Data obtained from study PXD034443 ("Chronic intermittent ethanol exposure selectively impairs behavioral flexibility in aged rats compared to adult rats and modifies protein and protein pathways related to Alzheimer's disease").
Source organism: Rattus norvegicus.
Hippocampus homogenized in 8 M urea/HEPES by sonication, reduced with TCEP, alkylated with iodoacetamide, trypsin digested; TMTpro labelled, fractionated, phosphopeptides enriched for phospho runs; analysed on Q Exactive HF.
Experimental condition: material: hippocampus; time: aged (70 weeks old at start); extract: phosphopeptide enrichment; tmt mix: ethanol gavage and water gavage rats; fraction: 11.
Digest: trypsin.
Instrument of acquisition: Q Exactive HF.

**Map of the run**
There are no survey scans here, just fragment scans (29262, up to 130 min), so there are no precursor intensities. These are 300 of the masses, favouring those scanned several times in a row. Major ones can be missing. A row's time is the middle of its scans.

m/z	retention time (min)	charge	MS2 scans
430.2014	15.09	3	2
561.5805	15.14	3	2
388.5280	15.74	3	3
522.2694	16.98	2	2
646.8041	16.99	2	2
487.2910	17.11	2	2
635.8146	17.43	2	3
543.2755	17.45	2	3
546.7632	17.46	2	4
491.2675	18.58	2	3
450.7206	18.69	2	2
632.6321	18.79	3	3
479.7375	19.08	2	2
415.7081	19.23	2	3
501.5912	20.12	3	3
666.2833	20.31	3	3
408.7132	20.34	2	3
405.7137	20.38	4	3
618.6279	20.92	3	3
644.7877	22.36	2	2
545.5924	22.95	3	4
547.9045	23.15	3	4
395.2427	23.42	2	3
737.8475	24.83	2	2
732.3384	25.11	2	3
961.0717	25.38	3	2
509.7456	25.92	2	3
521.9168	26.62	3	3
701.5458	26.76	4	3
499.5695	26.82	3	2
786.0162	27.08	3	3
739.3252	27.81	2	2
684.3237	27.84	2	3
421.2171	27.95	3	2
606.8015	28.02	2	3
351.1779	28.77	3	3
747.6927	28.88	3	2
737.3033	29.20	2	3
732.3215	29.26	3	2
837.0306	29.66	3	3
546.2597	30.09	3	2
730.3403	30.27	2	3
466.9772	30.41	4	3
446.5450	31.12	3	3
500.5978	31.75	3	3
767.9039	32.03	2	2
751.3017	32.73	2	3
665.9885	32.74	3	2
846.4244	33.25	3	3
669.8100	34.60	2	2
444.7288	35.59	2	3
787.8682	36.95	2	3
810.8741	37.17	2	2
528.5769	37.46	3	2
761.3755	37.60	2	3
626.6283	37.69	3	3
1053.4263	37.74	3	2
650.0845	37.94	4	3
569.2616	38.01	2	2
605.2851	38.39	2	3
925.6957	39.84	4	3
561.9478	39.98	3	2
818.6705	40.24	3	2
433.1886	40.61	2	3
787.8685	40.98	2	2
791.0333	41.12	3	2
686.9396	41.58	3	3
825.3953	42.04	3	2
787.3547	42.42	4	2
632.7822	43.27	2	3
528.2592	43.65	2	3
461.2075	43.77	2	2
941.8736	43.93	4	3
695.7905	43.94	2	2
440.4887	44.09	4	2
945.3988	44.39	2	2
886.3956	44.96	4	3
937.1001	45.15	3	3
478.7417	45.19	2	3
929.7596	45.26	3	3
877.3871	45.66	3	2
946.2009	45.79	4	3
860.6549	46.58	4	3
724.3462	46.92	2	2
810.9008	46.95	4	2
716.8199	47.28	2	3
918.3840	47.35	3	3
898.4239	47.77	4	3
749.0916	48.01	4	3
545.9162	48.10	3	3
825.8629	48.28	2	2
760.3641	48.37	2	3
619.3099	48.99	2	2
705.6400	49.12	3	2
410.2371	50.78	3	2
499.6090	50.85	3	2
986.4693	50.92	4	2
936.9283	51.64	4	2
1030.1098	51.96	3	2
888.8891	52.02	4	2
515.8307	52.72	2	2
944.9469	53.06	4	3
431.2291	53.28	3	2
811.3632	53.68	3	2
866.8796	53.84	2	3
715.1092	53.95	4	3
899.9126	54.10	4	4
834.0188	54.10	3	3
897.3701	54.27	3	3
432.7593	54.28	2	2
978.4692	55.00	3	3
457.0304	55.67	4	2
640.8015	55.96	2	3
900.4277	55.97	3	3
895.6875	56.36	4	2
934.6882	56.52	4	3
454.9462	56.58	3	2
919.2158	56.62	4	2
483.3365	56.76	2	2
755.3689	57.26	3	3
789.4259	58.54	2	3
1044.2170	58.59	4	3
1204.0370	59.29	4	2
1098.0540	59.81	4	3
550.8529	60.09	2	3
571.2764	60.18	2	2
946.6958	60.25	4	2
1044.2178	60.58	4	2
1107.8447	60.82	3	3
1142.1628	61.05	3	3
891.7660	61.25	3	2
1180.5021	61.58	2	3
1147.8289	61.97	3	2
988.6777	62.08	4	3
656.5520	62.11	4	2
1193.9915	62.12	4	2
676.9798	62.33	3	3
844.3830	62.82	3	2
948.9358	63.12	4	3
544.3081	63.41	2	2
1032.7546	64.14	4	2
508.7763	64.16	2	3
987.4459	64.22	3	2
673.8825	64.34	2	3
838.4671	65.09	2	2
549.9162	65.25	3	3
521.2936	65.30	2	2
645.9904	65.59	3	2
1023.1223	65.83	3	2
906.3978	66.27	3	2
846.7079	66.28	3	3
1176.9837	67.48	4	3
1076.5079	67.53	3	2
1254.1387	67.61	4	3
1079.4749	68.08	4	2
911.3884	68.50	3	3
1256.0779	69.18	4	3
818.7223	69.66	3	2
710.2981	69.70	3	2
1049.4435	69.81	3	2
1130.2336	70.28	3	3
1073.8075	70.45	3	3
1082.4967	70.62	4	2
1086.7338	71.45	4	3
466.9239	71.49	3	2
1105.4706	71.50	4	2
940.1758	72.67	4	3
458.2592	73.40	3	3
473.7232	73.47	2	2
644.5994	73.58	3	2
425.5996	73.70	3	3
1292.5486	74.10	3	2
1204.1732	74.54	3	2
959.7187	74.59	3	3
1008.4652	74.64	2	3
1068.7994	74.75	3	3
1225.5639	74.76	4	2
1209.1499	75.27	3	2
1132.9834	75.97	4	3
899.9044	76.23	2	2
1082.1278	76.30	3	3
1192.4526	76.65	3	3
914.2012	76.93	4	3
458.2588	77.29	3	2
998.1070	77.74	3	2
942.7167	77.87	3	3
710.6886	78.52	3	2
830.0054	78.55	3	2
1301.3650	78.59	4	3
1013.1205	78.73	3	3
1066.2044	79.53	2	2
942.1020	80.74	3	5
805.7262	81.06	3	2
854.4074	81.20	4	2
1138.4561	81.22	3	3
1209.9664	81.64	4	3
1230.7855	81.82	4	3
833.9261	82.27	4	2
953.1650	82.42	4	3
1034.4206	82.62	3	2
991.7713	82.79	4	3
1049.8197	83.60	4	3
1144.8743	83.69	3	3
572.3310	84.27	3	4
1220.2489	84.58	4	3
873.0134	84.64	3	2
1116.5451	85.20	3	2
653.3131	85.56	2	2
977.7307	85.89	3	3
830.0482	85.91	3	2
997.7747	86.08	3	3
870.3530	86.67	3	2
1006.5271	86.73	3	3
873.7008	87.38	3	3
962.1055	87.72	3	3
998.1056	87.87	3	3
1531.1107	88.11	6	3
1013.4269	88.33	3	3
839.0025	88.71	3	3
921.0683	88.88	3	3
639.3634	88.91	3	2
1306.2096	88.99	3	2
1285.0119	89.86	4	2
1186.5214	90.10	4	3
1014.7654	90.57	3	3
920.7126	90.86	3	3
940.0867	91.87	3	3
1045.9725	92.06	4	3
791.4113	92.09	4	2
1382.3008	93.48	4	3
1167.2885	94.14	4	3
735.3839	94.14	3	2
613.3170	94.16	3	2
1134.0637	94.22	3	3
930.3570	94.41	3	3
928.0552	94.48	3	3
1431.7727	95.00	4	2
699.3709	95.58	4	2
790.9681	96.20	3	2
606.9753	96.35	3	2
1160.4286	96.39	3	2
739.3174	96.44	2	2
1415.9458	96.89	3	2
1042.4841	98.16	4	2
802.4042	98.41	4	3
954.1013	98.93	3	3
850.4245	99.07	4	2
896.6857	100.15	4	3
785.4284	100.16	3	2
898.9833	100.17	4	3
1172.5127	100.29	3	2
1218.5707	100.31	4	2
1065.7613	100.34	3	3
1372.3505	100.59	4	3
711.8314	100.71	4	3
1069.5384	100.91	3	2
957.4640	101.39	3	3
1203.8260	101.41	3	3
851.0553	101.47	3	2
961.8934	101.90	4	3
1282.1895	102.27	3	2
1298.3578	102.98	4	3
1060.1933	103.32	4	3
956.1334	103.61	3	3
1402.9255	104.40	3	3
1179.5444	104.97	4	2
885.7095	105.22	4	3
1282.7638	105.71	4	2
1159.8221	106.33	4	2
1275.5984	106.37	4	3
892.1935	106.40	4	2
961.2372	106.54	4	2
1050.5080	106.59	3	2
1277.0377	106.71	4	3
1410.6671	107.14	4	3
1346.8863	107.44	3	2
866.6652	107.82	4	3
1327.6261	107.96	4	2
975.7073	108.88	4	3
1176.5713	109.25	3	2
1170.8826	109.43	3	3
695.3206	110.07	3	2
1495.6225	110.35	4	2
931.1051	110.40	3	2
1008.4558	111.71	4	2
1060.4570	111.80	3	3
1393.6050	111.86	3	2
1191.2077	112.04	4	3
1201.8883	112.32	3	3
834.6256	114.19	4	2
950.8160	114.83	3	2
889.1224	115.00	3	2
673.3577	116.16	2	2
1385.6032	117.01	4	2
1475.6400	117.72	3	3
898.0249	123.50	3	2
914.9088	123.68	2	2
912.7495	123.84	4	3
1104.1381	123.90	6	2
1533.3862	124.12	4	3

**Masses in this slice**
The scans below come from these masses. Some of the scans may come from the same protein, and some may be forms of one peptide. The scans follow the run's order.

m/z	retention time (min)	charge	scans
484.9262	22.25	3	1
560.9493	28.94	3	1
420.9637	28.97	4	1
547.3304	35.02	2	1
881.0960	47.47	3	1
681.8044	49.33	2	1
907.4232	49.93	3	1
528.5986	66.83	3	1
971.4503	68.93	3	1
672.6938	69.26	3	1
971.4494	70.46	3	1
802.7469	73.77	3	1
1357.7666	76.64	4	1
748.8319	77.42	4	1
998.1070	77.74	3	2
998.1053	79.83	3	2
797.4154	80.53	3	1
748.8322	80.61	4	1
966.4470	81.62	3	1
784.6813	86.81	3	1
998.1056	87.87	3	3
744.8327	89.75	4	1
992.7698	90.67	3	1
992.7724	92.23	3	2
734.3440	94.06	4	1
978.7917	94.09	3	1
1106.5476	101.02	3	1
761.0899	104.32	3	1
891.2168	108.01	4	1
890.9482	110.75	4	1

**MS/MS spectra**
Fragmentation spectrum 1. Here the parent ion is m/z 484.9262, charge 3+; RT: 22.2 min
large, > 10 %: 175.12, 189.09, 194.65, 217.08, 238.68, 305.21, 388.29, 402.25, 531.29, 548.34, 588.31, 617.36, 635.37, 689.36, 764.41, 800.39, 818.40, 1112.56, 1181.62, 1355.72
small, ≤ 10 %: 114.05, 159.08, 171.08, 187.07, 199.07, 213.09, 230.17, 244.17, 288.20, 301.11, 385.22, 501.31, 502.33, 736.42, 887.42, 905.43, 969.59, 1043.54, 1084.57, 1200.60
Suggested sequence: K(+304.21)DSETGENIR [99%]
From: Stress-70 protein, mitochondrial (Hspa9, P48721)
Annotated peaks:
689.36,y6
588.31,y5
548.34,b2
305.21,whole tag
617.36,b3-H2O
175.12,y1
402.25,y3
635.37,b3
531.29,y4
800.39,y7-H2O
818.40,y7
764.41,b4
189.09,int(SE-CO)
217.08,int(SE)
199.07,int(SE-H2O)
288.20,y2
887.42,y8-H2O
159.08,int(TG)
187.07,int(GE)
385.22,y3-NH3
736.42,a4
905.43,y8
301.11,int(GEN)

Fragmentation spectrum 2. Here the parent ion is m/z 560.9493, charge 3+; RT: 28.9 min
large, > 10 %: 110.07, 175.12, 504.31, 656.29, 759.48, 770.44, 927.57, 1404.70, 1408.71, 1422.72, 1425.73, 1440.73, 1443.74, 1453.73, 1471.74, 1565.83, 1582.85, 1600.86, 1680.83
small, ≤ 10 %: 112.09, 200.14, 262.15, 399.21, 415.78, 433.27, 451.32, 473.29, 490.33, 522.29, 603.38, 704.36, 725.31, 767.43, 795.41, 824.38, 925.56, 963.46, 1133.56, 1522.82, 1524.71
Suggested sequence: (+304.21)-QAVRVS(+79.97)PC(+57.02)HSR [99%]
From: Kazrin, periplakin interacting protein (Kazn, A0A8I6AAP0)
Annotated peaks:
656.29,y5
927.57,b6-H3PO4
759.48,b4
110.07,imm(H)
175.12,y1
1680.83,prec
504.31,b2
824.38,y7-H3PO4
112.09,imm(R-NH3)
725.31,y6-H3PO4
433.27,b1
262.15,y2
399.21,y3
603.38,b3

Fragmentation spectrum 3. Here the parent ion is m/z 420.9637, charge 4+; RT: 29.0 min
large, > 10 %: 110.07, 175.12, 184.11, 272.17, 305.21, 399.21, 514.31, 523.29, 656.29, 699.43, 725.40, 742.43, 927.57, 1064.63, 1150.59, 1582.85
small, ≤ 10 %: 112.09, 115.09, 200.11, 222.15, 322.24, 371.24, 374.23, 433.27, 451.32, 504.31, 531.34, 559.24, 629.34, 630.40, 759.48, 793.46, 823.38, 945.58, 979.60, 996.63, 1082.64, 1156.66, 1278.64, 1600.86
Same neutral mass as scan 2, at another charge and at about the same time. Recurring here: scan 2's b1, b2, b4, y1, y3 and y5.
Suggested sequence: (+304.21)-QAVRVS(+79.97)PC(+57.02)HSR [99%]
From: Kazrin, periplakin interacting protein (Kazn, A0A8I6AAP0)
Annotated peaks:
175.12,y1
927.57,b6-H3PO4
399.21,y3
110.07,imm(H)
1150.59,y10-H3PO4
305.21,whole tag
656.29,y5
559.24,y4
433.27,b1
759.48,b4
200.11,y3++
504.31,b2
112.09,imm(R-NH3)
371.24,b4-H2O++

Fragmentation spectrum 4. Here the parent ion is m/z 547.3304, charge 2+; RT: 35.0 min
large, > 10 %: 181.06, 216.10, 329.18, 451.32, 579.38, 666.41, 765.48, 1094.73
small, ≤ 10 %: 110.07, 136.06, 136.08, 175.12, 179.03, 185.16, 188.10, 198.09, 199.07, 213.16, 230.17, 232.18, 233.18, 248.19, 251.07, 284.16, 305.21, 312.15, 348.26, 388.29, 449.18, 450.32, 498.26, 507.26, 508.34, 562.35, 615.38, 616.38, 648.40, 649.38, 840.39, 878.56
Suggested sequence: SQLVSQK(+304.21) [99%]
From: Unconventional myosin-Va (Myo5a, Q9QYF3)
Annotated peaks:
216.10,b2
666.41,y3
451.32,y1
329.18,b3
765.48,y4
579.38,y2
305.21,whole tag
185.16,int(LV-CO)
562.35,y2-NH3
878.56,y5
199.07,b2-NH3
498.26,b5-NH3
312.15,b3-NH3
648.40,y3-H2O
213.16,int(LV)
188.10,a2
649.38,y3-NH3
198.09,b2-H2O

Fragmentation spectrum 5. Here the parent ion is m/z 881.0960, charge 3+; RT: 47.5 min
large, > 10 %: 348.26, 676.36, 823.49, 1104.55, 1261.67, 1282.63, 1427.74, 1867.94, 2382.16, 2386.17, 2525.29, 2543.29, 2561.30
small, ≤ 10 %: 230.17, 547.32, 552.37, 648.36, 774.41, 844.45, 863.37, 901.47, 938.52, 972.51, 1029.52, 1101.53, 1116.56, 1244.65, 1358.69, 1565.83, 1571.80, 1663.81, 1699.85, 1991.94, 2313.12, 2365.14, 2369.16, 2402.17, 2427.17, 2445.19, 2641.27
Suggested sequence: (+304.21)-GGQEPAGAGSPSPPEDRN(+0.98)T(+79.97)K(+304.21) [80%]
From: Protocadherin 1 (Pcdh1, A0A8I5XVV3), if the peptide is right
Annotated peaks:
676.36,b4
1427.74,y10-H3PO4
1867.94,y16-H3PO4
1282.63,b12-H2O
1116.56,b10
547.32,b3
972.51,b8
2641.27,prec
1699.85,y14-H3PO4
844.45,b6
1571.80,y12-H3PO4
901.47,b7
1991.94,b18-H2O
1029.52,b9
648.36,a4

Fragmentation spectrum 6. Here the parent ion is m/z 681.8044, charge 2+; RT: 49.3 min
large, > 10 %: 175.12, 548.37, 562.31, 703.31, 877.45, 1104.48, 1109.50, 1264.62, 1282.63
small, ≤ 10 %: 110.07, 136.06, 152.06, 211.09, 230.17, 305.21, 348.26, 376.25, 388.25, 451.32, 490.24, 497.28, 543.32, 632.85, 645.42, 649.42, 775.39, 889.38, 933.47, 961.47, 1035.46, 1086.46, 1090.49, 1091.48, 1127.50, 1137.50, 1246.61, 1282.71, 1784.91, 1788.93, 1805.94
Suggested sequence: (+304.21)-AADS(+79.97)GSWER [50%]; alternatively (+304.21)-AADSGS(+79.97)WER [45%]
Localization is not certain.
From: Kazrin, periplakin interacting protein (Kazn, A0A8I6AAP0)
Annotated peaks (first sequence):
703.31,y6-H3PO4
175.12,y1
562.31,b3
775.39,b6-H3PO4
376.25,b1
961.47,b7-H3PO4
490.24,y3
305.21,whole tag
348.26,a1
889.38,y8-H3PO4
1090.49,b8-H3PO4

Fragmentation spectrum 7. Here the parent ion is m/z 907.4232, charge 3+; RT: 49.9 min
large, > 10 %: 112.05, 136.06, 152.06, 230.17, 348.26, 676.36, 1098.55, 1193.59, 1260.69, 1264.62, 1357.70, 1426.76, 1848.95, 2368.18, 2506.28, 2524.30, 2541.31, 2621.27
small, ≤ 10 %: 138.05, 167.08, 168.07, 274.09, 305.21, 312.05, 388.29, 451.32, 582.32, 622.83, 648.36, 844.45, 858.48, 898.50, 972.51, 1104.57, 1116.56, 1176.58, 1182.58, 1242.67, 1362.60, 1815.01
Suggested sequence: (+304.21)-GGQEPAGAGS(+79.97)PS(+79.97)PPEDRNTK(+304.21) [90%]
From: Protocadherin 1 (Pcdh1, A0A8I5XVV3)
Annotated peaks:
1260.69,y8
1426.76,y10-H3PO4
676.36,b4
1098.55,b10-H3PO4
451.32,y1
648.36,a4
305.21,whole tag
844.45,b6
1242.67,y8-H2O
972.51,b8
582.32,y7++
1362.60,b12-H3PO4

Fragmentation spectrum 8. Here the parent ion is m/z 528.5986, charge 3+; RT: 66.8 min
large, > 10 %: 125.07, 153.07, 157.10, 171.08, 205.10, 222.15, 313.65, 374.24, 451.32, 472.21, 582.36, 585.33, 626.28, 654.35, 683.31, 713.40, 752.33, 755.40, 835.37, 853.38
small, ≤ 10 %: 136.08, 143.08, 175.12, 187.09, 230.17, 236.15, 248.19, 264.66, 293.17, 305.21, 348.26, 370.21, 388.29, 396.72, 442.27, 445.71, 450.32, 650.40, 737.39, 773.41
Suggested sequence: (+304.21)-S(+79.97)PGGSTMMK(+304.21) [99%]
From: Paralemmin-1 (Palm, Q920Q0)
Annotated peaks:
582.36,y2
451.32,y1
683.31,b4
585.33,b4-H3PO4
713.40,y3
752.33,b5-H2O
472.21,b1
626.28,b3
853.38,b6-H2O
305.21,whole tag
773.41,b6-H3PO4

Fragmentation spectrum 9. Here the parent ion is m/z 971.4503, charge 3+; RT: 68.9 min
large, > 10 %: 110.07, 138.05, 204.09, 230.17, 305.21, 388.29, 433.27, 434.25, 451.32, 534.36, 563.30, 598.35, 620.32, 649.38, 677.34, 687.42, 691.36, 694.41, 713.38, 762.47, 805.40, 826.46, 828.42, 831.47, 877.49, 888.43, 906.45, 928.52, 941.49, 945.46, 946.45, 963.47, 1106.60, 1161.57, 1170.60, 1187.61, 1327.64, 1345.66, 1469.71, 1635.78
Suggested sequence: (+304.21)-EENQTGPTTT(+79.97)PSDTQDLDM(+15.99)K(+304.21) [80%]; alternatively (+304.21)-EENQTGPTT(+79.97)TPSDTQDLDM(+15.99)K(+304.21) [10%]
Localization is not certain.
From: Paralemmin-1 (Palm, Q920Q0)
Annotated peaks (first sequence):
963.47,b6
805.40,b4
906.45,b5
451.32,y1
1161.57,b8
649.38,y3-CH4SO
713.38,y3
941.49,y5
534.36,y2-CH4SO
1469.71,y10
677.34,b3
598.35,y2
1345.66,b10-H3PO4
305.21,whole tag
826.46,y4
945.46,b6-H2O
877.49,y5-CH4SO
888.43,b5-H2O
563.30,b2
762.47,y4-CH4SO
434.25,b1
946.45,b6-NH3
1170.60,y7
1106.60,y7-CH4SO

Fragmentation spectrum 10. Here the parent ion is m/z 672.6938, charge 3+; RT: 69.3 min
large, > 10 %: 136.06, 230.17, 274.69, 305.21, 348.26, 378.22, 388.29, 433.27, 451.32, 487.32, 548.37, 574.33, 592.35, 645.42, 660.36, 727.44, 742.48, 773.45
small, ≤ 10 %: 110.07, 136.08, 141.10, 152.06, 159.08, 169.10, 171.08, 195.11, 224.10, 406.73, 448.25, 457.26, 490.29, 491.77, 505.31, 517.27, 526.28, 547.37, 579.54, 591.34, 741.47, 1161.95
Suggested sequence: (+304.21)-GAGTS(+79.97)LGTSSAPPPK(+304.21) [70%]; alternatively (+304.21)-GAGTSLGTS(+79.97)SAPPPK(+304.21) [10%]; alternatively (+304.21)-GAGTSLGT(+79.97)SSAPPPK(+304.21) [10%]; alternatively (+304.21)-GAGTSLGTSS(+79.97)APPPK(+304.21) [5%]
Localization is not certain.
From: 5-hydroxytryptamine receptor 1A (Htr1a, P19327)
Annotated peaks (first sequence):
645.42,y3
742.48,y4
548.37,y2
451.32,y1
274.69,y2++
660.36,b5-H3PO4
773.45,b6-H3PO4
305.21,whole tag
433.27,b2
195.11,int(PP)
591.34,b4
159.08,int(GT)
141.10,int(AP-CO)
490.29,b3
169.10,int(AP)

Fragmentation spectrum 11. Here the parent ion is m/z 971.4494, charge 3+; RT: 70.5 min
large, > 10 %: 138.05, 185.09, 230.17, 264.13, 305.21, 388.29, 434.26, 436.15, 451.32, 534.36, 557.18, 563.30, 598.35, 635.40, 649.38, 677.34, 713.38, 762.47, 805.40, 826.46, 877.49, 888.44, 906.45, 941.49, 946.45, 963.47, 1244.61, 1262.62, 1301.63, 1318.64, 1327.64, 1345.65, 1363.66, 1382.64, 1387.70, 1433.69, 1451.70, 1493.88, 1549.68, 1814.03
Suggested sequence: (+304.21)-EENQTGPTTTPS(+79.97)DTQDLDM(+15.99)K(+304.21) [60%]; alternatively (+304.21)-EENQTGPTTTPSDT(+79.97)QDLDM(+15.99)K(+304.21) [35%]
Localization is not certain.
From: Paralemmin-1 (Palm, Q920Q0)
Annotated peaks (first sequence):
963.47,b6
906.45,b5
1451.70,y10-H3PO4
805.40,b4
713.38,y3
451.32,y1
1345.65,b10-H2O
677.34,b3
941.49,y5
649.38,y3-CH4SO
598.35,y2
826.46,y4
534.36,y2-CH4SO
1363.66,b10
888.44,b5-H2O
1244.61,b9-H2O
305.21,whole tag
434.26,b1
563.30,b2
1262.62,b9
877.49,y5-CH4SO
1549.68,y10
762.47,y4-CH4SO
946.45,b6-NH3

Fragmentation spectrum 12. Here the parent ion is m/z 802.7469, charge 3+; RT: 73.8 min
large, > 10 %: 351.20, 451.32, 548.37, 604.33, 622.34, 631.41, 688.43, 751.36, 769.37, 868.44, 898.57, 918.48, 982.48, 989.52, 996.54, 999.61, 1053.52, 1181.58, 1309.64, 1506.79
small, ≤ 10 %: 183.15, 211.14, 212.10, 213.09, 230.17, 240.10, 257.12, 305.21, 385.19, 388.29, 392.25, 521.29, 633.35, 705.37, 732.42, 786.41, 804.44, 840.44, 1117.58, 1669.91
Suggested sequence: (+304.21)-SETM(+15.99)VNAQQTPLGT(+79.97)PK(+304.21) [99%]
From: Paralemmin-1 (Palm, Q920Q0)
Annotated peaks:
548.37,y2
898.57,y6-H3PO4
688.43,y4-H3PO4
769.37,b4
1053.52,b7
868.44,b5
982.48,b6
996.54,y6
751.36,b4-H2O
451.32,y1
918.48,b6-CH4SO
622.34,b3
1181.58,b8
631.41,y3-H3PO4
1309.64,b9
989.52,b7-CH4SO
999.61,y7-H3PO4
604.33,b3-H2O
804.44,b5-CH4SO
183.15,int(PL-CO)
1117.58,b8-CH4SO
521.29,b2
786.41,y4
305.21,whole tag
211.14,int(PL)
257.12,int(QQ)
392.25,b1
840.44,a5

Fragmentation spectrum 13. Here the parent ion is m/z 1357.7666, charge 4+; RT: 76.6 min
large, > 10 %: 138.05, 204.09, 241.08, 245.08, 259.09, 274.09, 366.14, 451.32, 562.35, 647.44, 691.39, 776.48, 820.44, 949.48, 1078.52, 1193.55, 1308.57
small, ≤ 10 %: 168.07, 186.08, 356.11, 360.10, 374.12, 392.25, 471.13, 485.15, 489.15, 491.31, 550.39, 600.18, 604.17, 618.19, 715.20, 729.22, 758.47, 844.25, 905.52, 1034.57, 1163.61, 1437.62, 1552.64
Suggested sequence: (+304.21)-SVAEEEEDDEDDEDEEEDEDEEDEEDDEDEDEEEEEEPVK(+304.21) [90%]
From: Nucleolin (Ncl, P13383)
Annotated peaks:
647.44,y3
451.32,y1
820.44,b5
776.48,y4
245.08,int(ED)
691.39,b4
259.09,int(EE)
1078.52,b7
949.48,b6
562.35,b3
241.08,int(EE-H2O)
1308.57,b9
1193.55,b8
905.52,y5
356.11,int(EED-H2O)
491.31,b2
550.39,y2
360.10,int(EDD)
1437.62,b10
1034.57,y6
489.15,int(EEDD)
758.47,y4-H2O
1163.61,y7
374.12,int(EED)
1552.64,b11
392.25,b1

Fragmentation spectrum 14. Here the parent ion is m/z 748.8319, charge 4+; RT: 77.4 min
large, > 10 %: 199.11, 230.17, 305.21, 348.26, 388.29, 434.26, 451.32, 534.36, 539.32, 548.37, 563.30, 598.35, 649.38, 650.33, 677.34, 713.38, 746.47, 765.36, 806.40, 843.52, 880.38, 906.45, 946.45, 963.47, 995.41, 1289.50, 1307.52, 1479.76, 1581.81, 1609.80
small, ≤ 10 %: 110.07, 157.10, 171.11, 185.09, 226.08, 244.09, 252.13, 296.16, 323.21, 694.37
Suggested sequence: (+304.21)-EENQTGPTTT(+79.97)PS(+79.97)DTQDLDM(+15.99)K(+304.21) [20%]; alternatively (+304.21)-EENQTGPT(+79.97)TT(+79.97)PSDTQDLDM(+15.99)K(+304.21) [15%]; alternatively (+304.21)-EENQTGPTTT(+79.97)PSDT(+79.97)QDLDM(+15.99)K(+304.21) [10%]; alternatively (+304.21)-EENQTGPTT(+79.97)T(+79.97)PSDTQDLDM(+15.99)K(+304.21) [10%]
Localization is not certain.
From: Paralemmin-1 (Palm, Q920Q0), if the peptide is right
Annotated peaks (first sequence):
451.32,y1
677.34,b3
434.26,b1
563.30,b2
713.38,y3
305.21,whole tag
649.38,y3-CH4SO
598.35,y2
963.47,b6
906.45,b5
534.36,y2-CH4SO
946.45,b6-NH3

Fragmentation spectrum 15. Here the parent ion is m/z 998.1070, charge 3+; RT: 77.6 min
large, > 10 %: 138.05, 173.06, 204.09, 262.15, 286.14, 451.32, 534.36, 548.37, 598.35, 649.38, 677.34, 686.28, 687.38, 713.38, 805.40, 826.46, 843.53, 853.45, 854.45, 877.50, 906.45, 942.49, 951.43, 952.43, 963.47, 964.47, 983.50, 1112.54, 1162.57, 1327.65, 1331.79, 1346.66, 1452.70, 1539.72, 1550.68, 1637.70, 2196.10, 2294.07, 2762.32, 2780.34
Suggested sequence: (+304.21)-EENQTGPTTT(+79.97)PS(+79.97)DTQDLDM(+15.99)K(+304.21) [20%]; alternatively (+304.21)-EENQTGPT(+79.97)TT(+79.97)PSDTQDLDM(+15.99)K(+304.21) [15%]; alternatively (+304.21)-EENQTGPTT(+79.97)T(+79.97)PSDTQDLDM(+15.99)K(+304.21) [15%]; alternatively (+304.21)-EENQTGPTTT(+79.97)PSDT(+79.97)QDLDM(+15.99)K(+304.21) [10%]
Localization is not certain.
From: Paralemmin-1 (Palm, Q920Q0), if the peptide is right
Annotated peaks (first sequence):
906.45,b5
451.32,y1
805.40,b4
713.38,y3
598.35,y2
826.46,y4
677.34,b3
963.47,b6
649.38,y3-CH4SO
534.36,y2-CH4SO
877.50,y5-CH4SO

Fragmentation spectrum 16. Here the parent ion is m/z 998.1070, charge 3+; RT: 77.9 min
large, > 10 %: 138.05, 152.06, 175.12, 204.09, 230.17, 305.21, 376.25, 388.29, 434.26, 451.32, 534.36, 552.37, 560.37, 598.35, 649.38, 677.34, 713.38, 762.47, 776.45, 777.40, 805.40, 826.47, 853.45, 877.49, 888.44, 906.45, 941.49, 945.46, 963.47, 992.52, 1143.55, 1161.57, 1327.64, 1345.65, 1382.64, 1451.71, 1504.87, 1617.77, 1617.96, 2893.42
Suggested sequence: (+304.21)-EENQTGPTTT(+79.97)PS(+79.97)DTQDLDM(+15.99)K(+304.21) [65%]; alternatively (+304.21)-EENQTGPTTT(+79.97)PSDT(+79.97)QDLDM(+15.99)K(+304.21) [25%]; alternatively (+304.21)-EENQTGPTT(+79.97)TPS(+79.97)DTQDLDM(+15.99)K(+304.21) [5%]
Localization is not certain.
From: Paralemmin-1 (Palm, Q920Q0)
Annotated peaks (first sequence):
451.32,y1
963.47,b6
805.40,b4
906.45,b5
713.38,y3
945.46,b6-H2O
649.38,y3-CH4SO
598.35,y2
877.49,y5-CH4SO
1161.57,b8
941.49,y5
1345.65,b10-H3PO4
826.47,y4
888.44,b5-H2O
762.47,y4-CH4SO
677.34,b3
534.36,y2-CH4SO
305.21,whole tag
1451.71,y10-H3PO4
1143.55,b8-H2O
434.26,b1

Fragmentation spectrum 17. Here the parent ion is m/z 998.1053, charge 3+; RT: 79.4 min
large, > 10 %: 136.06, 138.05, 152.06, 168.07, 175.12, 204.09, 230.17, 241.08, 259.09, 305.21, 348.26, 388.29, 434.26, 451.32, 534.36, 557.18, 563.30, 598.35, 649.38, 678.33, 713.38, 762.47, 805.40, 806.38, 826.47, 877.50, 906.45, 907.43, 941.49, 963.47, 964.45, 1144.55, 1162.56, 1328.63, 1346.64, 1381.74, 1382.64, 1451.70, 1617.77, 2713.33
Suggested sequence: (+304.21)-EENQTGPTTT(+79.97)PS(+79.97)DTQDLDM(+15.99)K(+304.21) [50%]; alternatively (+304.21)-EENQTGPTTT(+79.97)PSDT(+79.97)QDLDM(+15.99)K(+304.21) [15%]; alternatively (+304.21)-EENQTGPTT(+79.97)TPS(+79.97)DTQDLDM(+15.99)K(+304.21) [5%]; alternatively (+304.21)-EENQTGPT(+79.97)TTPS(+79.97)DTQDLDM(+15.99)K(+304.21) [5%]
Localization is not certain.
From: Paralemmin-1 (Palm, Q920Q0), if the peptide is right
Annotated peaks (first sequence):
451.32,y1
649.38,y3-CH4SO
713.38,y3
598.35,y2
805.40,b4
941.49,y5
906.45,b5
305.21,whole tag
963.47,b6
1451.70,y10-H3PO4
1144.55,b8-NH3
826.47,y4
877.50,y5-CH4SO
762.47,y4-CH4SO
534.36,y2-CH4SO
434.26,b1
563.30,b2

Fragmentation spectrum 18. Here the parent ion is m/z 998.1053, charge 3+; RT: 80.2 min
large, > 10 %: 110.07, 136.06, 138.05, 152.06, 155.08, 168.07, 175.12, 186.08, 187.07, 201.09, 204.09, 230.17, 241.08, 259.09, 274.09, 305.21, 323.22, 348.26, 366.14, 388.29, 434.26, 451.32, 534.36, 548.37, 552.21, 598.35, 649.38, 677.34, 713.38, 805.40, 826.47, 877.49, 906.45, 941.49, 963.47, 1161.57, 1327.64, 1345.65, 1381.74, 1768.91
Suggested sequence: (+304.21)-EENQTGPTTT(+79.97)PS(+79.97)DTQDLDM(+15.99)K(+304.21) [45%]; alternatively (+304.21)-EENQTGPTTT(+79.97)PSDT(+79.97)QDLDM(+15.99)K(+304.21) [20%]; alternatively (+304.21)-EENQTGPTT(+79.97)TPS(+79.97)DTQDLDM(+15.99)K(+304.21) [15%]; alternatively (+304.21)-EENQTGPTTTPS(+79.97)DT(+79.97)QDLDM(+15.99)K(+304.21) [10%]
Localization is not certain.
From: Paralemmin-1 (Palm, Q920Q0)
Annotated peaks (first sequence):
451.32,y1
963.47,b6
906.45,b5
805.40,b4
713.38,y3
305.21,whole tag
1345.65,b10-H3PO4
677.34,b3
598.35,y2
649.38,y3-CH4SO
941.49,y5
877.49,y5-CH4SO
434.26,b1
826.47,y4
1161.57,b8
534.36,y2-CH4SO

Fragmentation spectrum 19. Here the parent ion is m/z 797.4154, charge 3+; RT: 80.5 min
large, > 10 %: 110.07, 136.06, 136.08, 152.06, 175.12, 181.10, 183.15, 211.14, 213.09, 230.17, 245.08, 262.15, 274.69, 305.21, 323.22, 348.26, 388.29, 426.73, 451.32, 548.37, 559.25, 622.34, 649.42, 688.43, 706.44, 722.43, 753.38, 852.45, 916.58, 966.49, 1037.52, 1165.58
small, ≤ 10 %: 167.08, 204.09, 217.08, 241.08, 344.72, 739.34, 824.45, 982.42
Against scan 12, the neutral mass is about 15.99 Da lighter. The peaks in common include that scan's b3, y1 and y2. Shifted by that mass: that scan's b4 to 753.38, b5 to 852.45, b6 to 966.49, b7 to 1037.52, b8 to 1165.58.
Suggested sequence: (+304.21)-SETMVNAQQT(+79.97)PLGTPK(+304.21) [99%]
From: Paralemmin-1 (Palm, Q920Q0)
Annotated peaks:
548.37,y2
753.38,b4
451.32,y1
852.45,b5
1037.52,b7
305.21,whole tag
706.44,y4
183.15,int(PL-CO)
966.49,b6
1165.58,b8
916.58,y6
649.42,y3
211.14,int(PL)
688.43,y4-H2O
622.34,b3
274.69,y2++
824.45,a5
344.72,y4-H2O++

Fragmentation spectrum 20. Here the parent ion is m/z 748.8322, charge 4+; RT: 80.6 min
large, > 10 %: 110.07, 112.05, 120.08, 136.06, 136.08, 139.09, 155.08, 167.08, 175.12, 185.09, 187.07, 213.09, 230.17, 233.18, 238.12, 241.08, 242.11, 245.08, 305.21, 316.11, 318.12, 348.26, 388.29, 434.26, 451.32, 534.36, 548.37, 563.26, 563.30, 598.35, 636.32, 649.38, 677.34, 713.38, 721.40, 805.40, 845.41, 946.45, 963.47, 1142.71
Suggested sequence: (+304.21)-EENQTGPTTT(+79.97)PS(+79.97)DTQDLDM(+15.99)K(+304.21) [20%]; alternatively (+304.21)-EENQTGPT(+79.97)TT(+79.97)PSDTQDLDM(+15.99)K(+304.21) [15%]; alternatively (+304.21)-EENQTGPTTT(+79.97)PSDT(+79.97)QDLDM(+15.99)K(+304.21) [10%]; alternatively (+304.21)-EENQTGPTT(+79.97)T(+79.97)PSDTQDLDM(+15.99)K(+304.21) [10%]
Localization is not certain.
From: Paralemmin-1 (Palm, Q920Q0), if the peptide is right
Annotated peaks (first sequence):
451.32,y1
305.21,whole tag
434.26,b1
677.34,b3
563.30,b2
534.36,y2-CH4SO
649.38,y3-CH4SO
805.40,b4
713.38,y3
598.35,y2
963.47,b6

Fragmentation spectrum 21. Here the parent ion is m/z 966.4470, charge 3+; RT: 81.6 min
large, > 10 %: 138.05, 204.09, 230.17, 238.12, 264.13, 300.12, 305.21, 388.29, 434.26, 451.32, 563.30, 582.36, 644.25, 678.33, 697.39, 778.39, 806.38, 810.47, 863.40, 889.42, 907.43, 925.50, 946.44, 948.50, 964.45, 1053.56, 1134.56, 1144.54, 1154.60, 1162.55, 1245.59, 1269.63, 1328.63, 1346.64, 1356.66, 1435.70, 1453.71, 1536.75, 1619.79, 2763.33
Suggested sequence: (+304.21)-EEN(+0.98)QT(+79.97)GPTTTPSDTQDLDMK(+304.21) [90%]
From: Paralemmin-1 (Palm, Q920Q0)
Annotated peaks:
697.39,y3
451.32,y1
582.36,y2
925.50,y5
806.38,b4
678.33,b3
810.47,y4
1453.71,y10
1346.64,b10-H3PO4
946.44,b6-H3PO4
1536.75,y11-H2O
1154.60,y7
889.42,b5-H3PO4
305.21,whole tag
1435.70,y10-H2O
434.26,b1
1269.63,y8
1245.59,b9-H3PO4
1053.56,y6
1144.54,b8-H3PO4
563.30,b2
644.25,int(PSDTQD)
300.12,int(PSD)
1356.66,y9
778.39,a4

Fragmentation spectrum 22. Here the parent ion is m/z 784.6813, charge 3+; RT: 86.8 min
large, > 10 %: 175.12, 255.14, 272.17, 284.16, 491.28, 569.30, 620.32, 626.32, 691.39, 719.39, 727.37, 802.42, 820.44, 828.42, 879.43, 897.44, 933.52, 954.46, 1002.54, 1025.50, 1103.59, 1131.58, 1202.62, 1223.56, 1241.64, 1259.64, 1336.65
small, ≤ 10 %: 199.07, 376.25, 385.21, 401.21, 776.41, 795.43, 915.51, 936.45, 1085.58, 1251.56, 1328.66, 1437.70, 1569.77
Suggested sequence: (+304.21)-ADEVTLS(+79.97)EAGS(+79.97)TTGPAEPR [98%]
From: Paralemmin-1 (Palm, Q920Q0)
Annotated peaks:
272.17,y2
719.39,b4
954.46,y10-H3PO4
820.44,b5
620.32,b3
626.32,y6
802.42,b5-H2O
1025.50,y11-H3PO4
727.37,y7
1131.58,b8-H3PO4
569.30,y5
1202.62,b9-H3PO4
491.28,b2
1002.54,b7-H3PO4
828.42,y8
691.39,a4
897.44,y9-H3PO4
1259.64,b10-H3PO4
175.12,y1
933.52,b6
255.14,y2-NH3
915.51,b6-H2O
401.21,y3
376.25,b1

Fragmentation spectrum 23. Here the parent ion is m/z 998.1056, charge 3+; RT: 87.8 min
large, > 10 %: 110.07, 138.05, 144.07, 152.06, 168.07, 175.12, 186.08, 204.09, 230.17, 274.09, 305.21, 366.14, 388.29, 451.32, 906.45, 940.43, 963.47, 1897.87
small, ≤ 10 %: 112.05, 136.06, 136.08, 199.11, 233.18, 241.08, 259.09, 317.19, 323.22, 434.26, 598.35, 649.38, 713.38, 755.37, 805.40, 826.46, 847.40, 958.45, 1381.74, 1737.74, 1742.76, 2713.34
Suggested sequence: (+304.21)-EENQTGPTTT(+79.97)PS(+79.97)DTQDLDM(+15.99)K(+304.21) [20%]; alternatively (+304.21)-EENQTGPT(+79.97)TT(+79.97)PSDTQDLDM(+15.99)K(+304.21) [15%]; alternatively (+304.21)-EENQTGPTTT(+79.97)PSDT(+79.97)QDLDM(+15.99)K(+304.21) [15%]; alternatively (+304.21)-EENQTGPTT(+79.97)T(+79.97)PSDTQDLDM(+15.99)K(+304.21) [10%]
Localization is not certain.
From: Paralemmin-1 (Palm, Q920Q0), if the peptide is right
Annotated peaks (first sequence):
451.32,y1
305.21,whole tag
906.45,b5
963.47,b6
805.40,b4
434.26,b1
598.35,y2
649.38,y3-CH4SO
826.46,y4
713.38,y3

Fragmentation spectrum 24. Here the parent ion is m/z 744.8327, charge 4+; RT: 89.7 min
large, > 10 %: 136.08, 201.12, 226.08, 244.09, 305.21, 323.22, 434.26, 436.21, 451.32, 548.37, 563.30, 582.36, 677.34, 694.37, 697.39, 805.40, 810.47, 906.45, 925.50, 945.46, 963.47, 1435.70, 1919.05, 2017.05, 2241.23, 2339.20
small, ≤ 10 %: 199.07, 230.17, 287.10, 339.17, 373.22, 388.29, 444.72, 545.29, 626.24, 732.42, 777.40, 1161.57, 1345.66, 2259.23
Relative to scan 21, the neutral mass is about 78.98 Da heavier. Recurring here: scan 21's b1, b2, y1, y2, y3, y4 and y5.
Suggested sequence: (+304.21)-EENQTGPTTT(+79.97)PS(+79.97)DTQDLDMK(+304.21) [60%]; alternatively (+304.21)-EENQTGPTT(+79.97)TPS(+79.97)DTQDLDMK(+304.21) [15%]; alternatively (+304.21)-EENQTGPTTT(+79.97)PSDT(+79.97)QDLDMK(+304.21) [15%]
Localization is not certain.
From: Paralemmin-1 (Palm, Q920Q0)
Annotated peaks (first sequence):
451.32,y1
697.39,y3
582.36,y2
805.40,b4
677.34,b3
434.26,b1
563.30,b2
906.45,b5
963.47,b6
925.50,y5
305.21,whole tag
810.47,y4
226.08,int(EN-H2O)
244.09,int(EN)
1435.70,y10-H3PO4
945.46,b6-H2O
545.29,b2-H2O
1345.66,b10-H3PO4
1161.57,b8
777.40,a4

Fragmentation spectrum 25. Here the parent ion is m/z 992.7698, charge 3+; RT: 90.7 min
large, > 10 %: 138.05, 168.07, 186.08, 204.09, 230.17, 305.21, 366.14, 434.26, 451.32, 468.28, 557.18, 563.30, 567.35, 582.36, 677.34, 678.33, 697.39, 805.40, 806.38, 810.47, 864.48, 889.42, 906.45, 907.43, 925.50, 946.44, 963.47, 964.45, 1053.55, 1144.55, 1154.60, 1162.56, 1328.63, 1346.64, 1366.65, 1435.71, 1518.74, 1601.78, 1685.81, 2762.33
Against scan 21, the neutral mass is about 78.97 Da heavier. Shared peaks include scan 21's b2, y1, y2, y3, y4, y5, y6 and y7.
Suggested sequence: (+304.21)-EENQTGPTTT(+79.97)PS(+79.97)DTQDLDMK(+304.21) [65%]; alternatively (+304.21)-EENQTGPTT(+79.97)TPS(+79.97)DTQDLDMK(+304.21) [10%]; alternatively (+304.21)-EENQTGPT(+79.97)TTPS(+79.97)DTQDLDMK(+304.21) [10%]; alternatively (+304.21)-EENQTGPTT(+79.97)T(+79.97)PSDTQDLDMK(+304.21) [5%]
Localization is not certain.
From: Paralemmin-1 (Palm, Q920Q0)
Annotated peaks (first sequence):
582.36,y2
697.39,y3
451.32,y1
925.50,y5
810.47,y4
1435.71,y10-H3PO4
1154.60,y7
434.26,b1
305.21,whole tag
1053.55,y6
563.30,b2
946.44,b6-NH3
963.47,b6
889.42,b5-NH3
677.34,b3
1144.55,b8-NH3
805.40,b4
906.45,b5

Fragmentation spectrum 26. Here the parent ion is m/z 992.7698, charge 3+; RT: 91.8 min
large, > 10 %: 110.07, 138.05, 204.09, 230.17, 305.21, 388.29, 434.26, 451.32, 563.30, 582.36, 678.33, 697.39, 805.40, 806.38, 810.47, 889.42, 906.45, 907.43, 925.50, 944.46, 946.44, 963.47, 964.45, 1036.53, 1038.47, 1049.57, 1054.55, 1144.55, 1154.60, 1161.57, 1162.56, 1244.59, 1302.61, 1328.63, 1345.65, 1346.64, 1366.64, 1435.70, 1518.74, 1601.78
Against scan 21, the neutral mass is about 78.97 Da heavier. Recurring here: scan 21's b1, b2, y1, y2, y3, y4, y5 and y7.
Suggested sequence: (+304.21)-EENQTGPTTT(+79.97)PS(+79.97)DTQDLDMK(+304.21) [75%]; alternatively (+304.21)-EENQTGPTT(+79.97)TPS(+79.97)DTQDLDMK(+304.21) [15%]
Localization is not certain.
From: Paralemmin-1 (Palm, Q920Q0)
Annotated peaks (first sequence):
697.39,y3
451.32,y1
582.36,y2
925.50,y5
810.47,y4
1435.70,y10-H3PO4
963.47,b6
563.30,b2
906.45,b5
1154.60,y7
434.26,b1
946.44,b6-NH3
305.21,whole tag
889.42,b5-NH3
805.40,b4
1244.59,b9-H2O
1144.55,b8-NH3
1161.57,b8
1345.65,b10-H3PO4
1036.53,y6-NH3

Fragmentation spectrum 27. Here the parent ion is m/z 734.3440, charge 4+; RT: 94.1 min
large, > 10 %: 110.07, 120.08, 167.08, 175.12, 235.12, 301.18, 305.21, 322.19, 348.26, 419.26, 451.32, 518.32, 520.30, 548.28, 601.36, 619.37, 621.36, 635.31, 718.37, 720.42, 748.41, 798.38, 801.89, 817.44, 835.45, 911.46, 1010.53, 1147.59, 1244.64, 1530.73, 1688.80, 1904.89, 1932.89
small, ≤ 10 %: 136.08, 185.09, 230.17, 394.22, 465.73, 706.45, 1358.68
Suggested sequence: (+304.21)-NVTESPS(+79.97)FSAGDNPHVLYSPEFR [75%]; alternatively (+304.21)-NVTESPSFS(+79.97)AGDNPHVLYSPEFR [20%]
Localization is not certain.
From: Myelin-associated glycoprotein (Mag, P07722)
Annotated peaks (first sequence):
911.46,y7
1010.53,y8
835.45,b5
1244.64,y10
748.41,b4
798.38,y6
419.26,b1
518.32,b2
110.07,imm(H)
1147.59,y9
635.31,y5
619.37,b3
322.19,y2
1530.73,y13
120.08,imm(F)
601.36,b3-H2O
548.28,y4
1904.89,y17-H3PO4
175.12,y1
1688.80,y15
817.44,b5-H2O
167.08,int(SP-H2O)
305.21,whole tag
235.12,int(PH)
720.42,a4
1358.68,y11
136.08,imm(Y)
185.09,int(SP)

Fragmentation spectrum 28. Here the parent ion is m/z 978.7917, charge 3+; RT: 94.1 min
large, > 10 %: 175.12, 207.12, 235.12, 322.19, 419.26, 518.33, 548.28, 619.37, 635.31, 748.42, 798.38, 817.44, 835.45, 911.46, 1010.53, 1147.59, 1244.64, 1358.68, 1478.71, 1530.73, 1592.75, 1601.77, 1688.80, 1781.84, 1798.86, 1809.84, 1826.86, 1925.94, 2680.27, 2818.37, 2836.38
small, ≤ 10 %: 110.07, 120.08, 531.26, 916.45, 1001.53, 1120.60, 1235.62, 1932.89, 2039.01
Suggested sequence: (+304.21)-NVTESPS(+79.97)FSAGDNPHVLYSPEFR [90%]; alternatively (+304.21)-NVTESPSFS(+79.97)AGDNPHVLYSPEFR [10%]
Localization is not certain.
From: Myelin-associated glycoprotein (Mag, P07722)
Annotated peaks (first sequence):
911.46,y7
1010.53,y8
835.45,b5
1244.64,y10
1147.59,y9
798.38,y6
748.42,b4
635.31,y5
322.19,y2
1826.86,b15-H3PO4
235.12,int(PH)
548.28,y4
1358.68,y11
1530.73,y13
518.33,b2
419.26,b1
1592.75,b13-H3PO4
175.12,y1
619.37,b3
1478.71,b12-H3PO4
817.44,b5-H2O
207.12,int(PH-CO)
1688.80,y15
1601.77,y14
1925.94,b16-H3PO4
110.07,imm(H)
2039.01,b17-H3PO4
120.08,imm(F)
531.26,y4-NH3
1001.53,b7-H3PO4
1235.62,b9-H3PO4

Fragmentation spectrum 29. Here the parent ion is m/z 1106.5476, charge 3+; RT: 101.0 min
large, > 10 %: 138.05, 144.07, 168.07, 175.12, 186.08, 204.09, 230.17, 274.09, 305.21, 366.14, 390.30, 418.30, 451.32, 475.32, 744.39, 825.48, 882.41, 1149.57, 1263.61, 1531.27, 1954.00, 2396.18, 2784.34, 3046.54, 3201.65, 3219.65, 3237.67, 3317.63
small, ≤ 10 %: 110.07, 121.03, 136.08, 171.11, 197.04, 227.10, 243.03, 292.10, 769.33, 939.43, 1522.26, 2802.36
Suggested sequence: (+304.21)-LGPPSS(+79.97)PSAADK(+304.21)EENPAVLAESC(+57.02)FR [60%]; alternatively (+304.21)-LGPPS(+79.97)SPSAADK(+304.21)EENPAVLAESC(+57.02)FR [20%]; alternatively (+304.21)-LGPPSSPS(+79.97)AADK(+304.21)EENPAVLAESC(+57.02)FR [5%]
Localization is not certain.
From: EFR3 homolog A (Efr3a, A0ABK0LXL3)
Annotated peaks (first sequence):
418.30,b1
825.48,b6-H3PO4
1954.00,y14
1149.57,y10
3317.63,prec
475.32,b2
305.21,whole tag
1263.61,y11
175.12,y1
390.30,a1
882.41,y7
2802.36,y24-H3PO4
769.33,y6

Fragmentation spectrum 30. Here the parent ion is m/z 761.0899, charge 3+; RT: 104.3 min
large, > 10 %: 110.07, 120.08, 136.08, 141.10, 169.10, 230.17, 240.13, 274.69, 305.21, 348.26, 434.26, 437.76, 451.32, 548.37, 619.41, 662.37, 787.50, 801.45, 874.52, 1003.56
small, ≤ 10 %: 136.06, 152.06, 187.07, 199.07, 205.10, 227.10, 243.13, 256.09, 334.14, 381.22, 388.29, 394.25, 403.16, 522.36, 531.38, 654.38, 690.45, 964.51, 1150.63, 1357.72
Suggested sequence: (+304.21)-EIDVLEFGESAPAAPK(+304.21) [99%]
From: Paralemmin-1 (Palm, Q920Q0)
Annotated peaks:
548.37,y2
1003.56,b6
120.08,imm(F)
787.50,y5
451.32,y1
874.52,b5
662.37,b3
169.10,int(AP)
619.41,y3
240.13,int(APA)
305.21,whole tag
801.45,y13-H2O++
141.10,int(AP-CO)
434.26,b1
274.69,y2++
243.13,int(LE)
690.45,y4
394.25,y5++
187.07,int(GE)
1150.63,b7
334.14,int(EFG)
205.10,int(FG)

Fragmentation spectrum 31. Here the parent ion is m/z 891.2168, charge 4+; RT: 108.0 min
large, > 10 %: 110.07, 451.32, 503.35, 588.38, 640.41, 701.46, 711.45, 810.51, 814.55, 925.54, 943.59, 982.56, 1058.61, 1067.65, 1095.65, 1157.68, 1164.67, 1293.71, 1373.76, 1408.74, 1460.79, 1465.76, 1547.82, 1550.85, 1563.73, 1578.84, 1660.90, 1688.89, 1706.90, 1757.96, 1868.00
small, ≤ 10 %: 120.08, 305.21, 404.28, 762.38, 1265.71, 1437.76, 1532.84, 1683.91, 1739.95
Suggested sequence: (+304.21)-VVHAVDGLS(+79.97)EN(+0.98)GIQPLSSSEVDELIHK(+304.21) [90%]
From: Paralemmin-1 (Palm, Q920Q0)
Annotated peaks:
1757.96,y13
588.38,y2
1706.90,b14-H3PO4
640.41,b3
711.45,b4
1465.76,b12-H3PO4
451.32,y1
1868.00,y14-H2O
925.54,b6
982.56,b7
1547.82,y11
1578.84,b13-H3PO4
1293.71,b10-H3PO4
701.46,y3
810.51,b5
1408.74,b11-H3PO4
110.07,imm(H)
503.35,b2
1164.67,b9-H3PO4
1058.61,y6
1460.79,y10
1660.90,y12
814.55,y4
943.59,y5
1095.65,b8
1157.68,y7
1067.65,a8
1563.73,b12
1373.76,y9
404.28,b1
1739.95,y13-H2O
305.21,whole tag

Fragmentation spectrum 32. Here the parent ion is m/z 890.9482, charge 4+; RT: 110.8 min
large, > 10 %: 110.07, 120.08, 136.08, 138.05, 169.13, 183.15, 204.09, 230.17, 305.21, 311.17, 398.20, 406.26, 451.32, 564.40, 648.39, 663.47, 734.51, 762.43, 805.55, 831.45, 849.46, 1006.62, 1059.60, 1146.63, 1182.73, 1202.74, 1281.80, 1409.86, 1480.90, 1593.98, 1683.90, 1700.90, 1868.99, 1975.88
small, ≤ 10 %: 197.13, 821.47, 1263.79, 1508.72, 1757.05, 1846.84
Suggested sequence: (+304.21)-TLENSPISSC(+57.02)DTS(+79.97)DAEGPLPVNSAAVLK(+304.21) [65%]; alternatively (+304.21)-TLENSPISSC(+57.02)DT(+79.97)SDAEGPLPVNSAAVLK(+304.21) [25%]; alternatively (+304.21)-TLENSPISS(+79.97)C(+57.02)DTSDAEGPLPVNSAAVLK(+304.21) [5%]
Localization is not certain.
From: Actin filament-associated protein 1 (Afap1, Q8VH46)
Annotated peaks (first sequence):
564.40,y2
451.32,y1
849.46,b5
1059.60,b7
734.51,y4
663.47,y3
831.45,b5-H2O
1202.74,y9
762.43,b4
1146.63,b8
311.17,int(PVN)
169.13,int(PV-CO)
648.39,b3
805.55,y5
1006.62,y7
398.20,int(PVNS)
305.21,whole tag
406.26,b1
1508.72,b11
821.47,a5
197.13,int(PV)

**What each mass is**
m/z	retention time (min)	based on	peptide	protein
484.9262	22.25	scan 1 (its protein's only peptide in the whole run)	K(+304.21)DSETGENIR	Hspa9 (rests on one peptide)
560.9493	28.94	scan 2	(+304.21)-QAVRVS(+79.97)PC(+57.02)HSR	Kazn
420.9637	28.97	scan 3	(+304.21)-QAVRVS(+79.97)PC(+57.02)HSR	Kazn
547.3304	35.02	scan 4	SQLVSQK(+304.21)	Myo5a
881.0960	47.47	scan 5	(+304.21)-GGQEPAGAGSPSPPEDRN(+0.98)T(+79.97)K(+304.21) (uncertain)	Pcdh1, if the peptide is right
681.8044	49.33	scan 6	(+304.21)-AADS(+79.97)GSWER (site uncertain)	Kazn
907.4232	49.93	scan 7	(+304.21)-GGQEPAGAGS(+79.97)PS(+79.97)PPEDRNTK(+304.21)	Pcdh1
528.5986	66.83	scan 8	(+304.21)-S(+79.97)PGGSTMMK(+304.21)	Palm
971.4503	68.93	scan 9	(+304.21)-EENQTGPTTT(+79.97)PSDTQDLDM(+15.99)K(+304.21) (site uncertain)	Palm
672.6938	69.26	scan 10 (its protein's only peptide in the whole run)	(+304.21)-GAGTS(+79.97)LGTSSAPPPK(+304.21) (site uncertain)	Htr1a (rests on one peptide)
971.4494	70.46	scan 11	(+304.21)-EENQTGPTTTPS(+79.97)DTQDLDM(+15.99)K(+304.21) (site uncertain)	Palm
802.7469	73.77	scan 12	(+304.21)-SETM(+15.99)VNAQQTPLGT(+79.97)PK(+304.21)	Palm
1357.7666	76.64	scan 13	(+304.21)-SVAEEEEDDEDDEDEEEDEDEEDEEDDEDEDEEEEEEPVK(+304.21)	Ncl
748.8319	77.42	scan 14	(+304.21)-EENQTGPTTT(+79.97)PS(+79.97)DTQDLDM(+15.99)K(+304.21) (only a guess)	Palm, if the peptide is right
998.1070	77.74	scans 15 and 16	(+304.21)-EENQTGPTTT(+79.97)PS(+79.97)DTQDLDM(+15.99)K(+304.21) (site uncertain)	Palm
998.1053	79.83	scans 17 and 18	(+304.21)-EENQTGPTTT(+79.97)PS(+79.97)DTQDLDM(+15.99)K(+304.21) (uncertain)	Palm, if the peptide is right
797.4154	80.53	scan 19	(+304.21)-SETMVNAQQT(+79.97)PLGTPK(+304.21)	Palm
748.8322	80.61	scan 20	(+304.21)-EENQTGPTTT(+79.97)PS(+79.97)DTQDLDM(+15.99)K(+304.21) (only a guess)	Palm, if the peptide is right
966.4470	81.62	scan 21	(+304.21)-EEN(+0.98)QT(+79.97)GPTTTPSDTQDLDMK(+304.21)	Palm
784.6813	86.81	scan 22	(+304.21)-ADEVTLS(+79.97)EAGS(+79.97)TTGPAEPR	Palm
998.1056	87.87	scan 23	(+304.21)-EENQTGPTTT(+79.97)PS(+79.97)DTQDLDM(+15.99)K(+304.21) (only a guess)	Palm, if the peptide is right
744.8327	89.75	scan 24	(+304.21)-EENQTGPTTT(+79.97)PS(+79.97)DTQDLDMK(+304.21) (site uncertain)	Palm
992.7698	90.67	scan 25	(+304.21)-EENQTGPTTT(+79.97)PS(+79.97)DTQDLDMK(+304.21) (site uncertain)	Palm
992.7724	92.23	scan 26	(+304.21)-EENQTGPTTT(+79.97)PS(+79.97)DTQDLDMK(+304.21) (site uncertain)	Palm
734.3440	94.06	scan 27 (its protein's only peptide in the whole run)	(+304.21)-NVTESPS(+79.97)FSAGDNPHVLYSPEFR (site uncertain)	Mag (rests on one peptide)
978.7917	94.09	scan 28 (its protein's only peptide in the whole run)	(+304.21)-NVTESPS(+79.97)FSAGDNPHVLYSPEFR (site uncertain)	Mag (rests on one peptide)
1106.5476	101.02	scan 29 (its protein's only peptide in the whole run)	(+304.21)-LGPPSS(+79.97)PSAADK(+304.21)EENPAVLAESC(+57.02)FR (site uncertain)	Efr3a (rests on one peptide)
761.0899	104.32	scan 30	(+304.21)-EIDVLEFGESAPAAPK(+304.21)	Palm
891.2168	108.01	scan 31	(+304.21)-VVHAVDGLS(+79.97)EN(+0.98)GIQPLSSSEVDELIHK(+304.21)	Palm
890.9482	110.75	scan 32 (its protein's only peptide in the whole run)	(+304.21)-TLENSPISSC(+57.02)DTS(+79.97)DAEGPLPVNSAAVLK(+304.21) (site uncertain)	Afap1 (rests on one peptide)

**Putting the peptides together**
- Scans 2, 3 and 6: 2 peptides of Kazrin, periplakin interacting protein (Kazn, A0A8I6AAP0). These scans cover residues 3-11 and 299-309 of its 769 residues.
- Scans 8, 9, 11, 12, 16, 18, 19, 21, 22, 24, 25, 26, 30 and 31: 6 peptides of Paralemmin-1 (Palm, Q920Q0). These scans cover residues 94-109, 132-147, 157-165, 211-256 and 354-373 of its 383 residues. Scans 14, 15, 17, 20 and 23 may belong here too.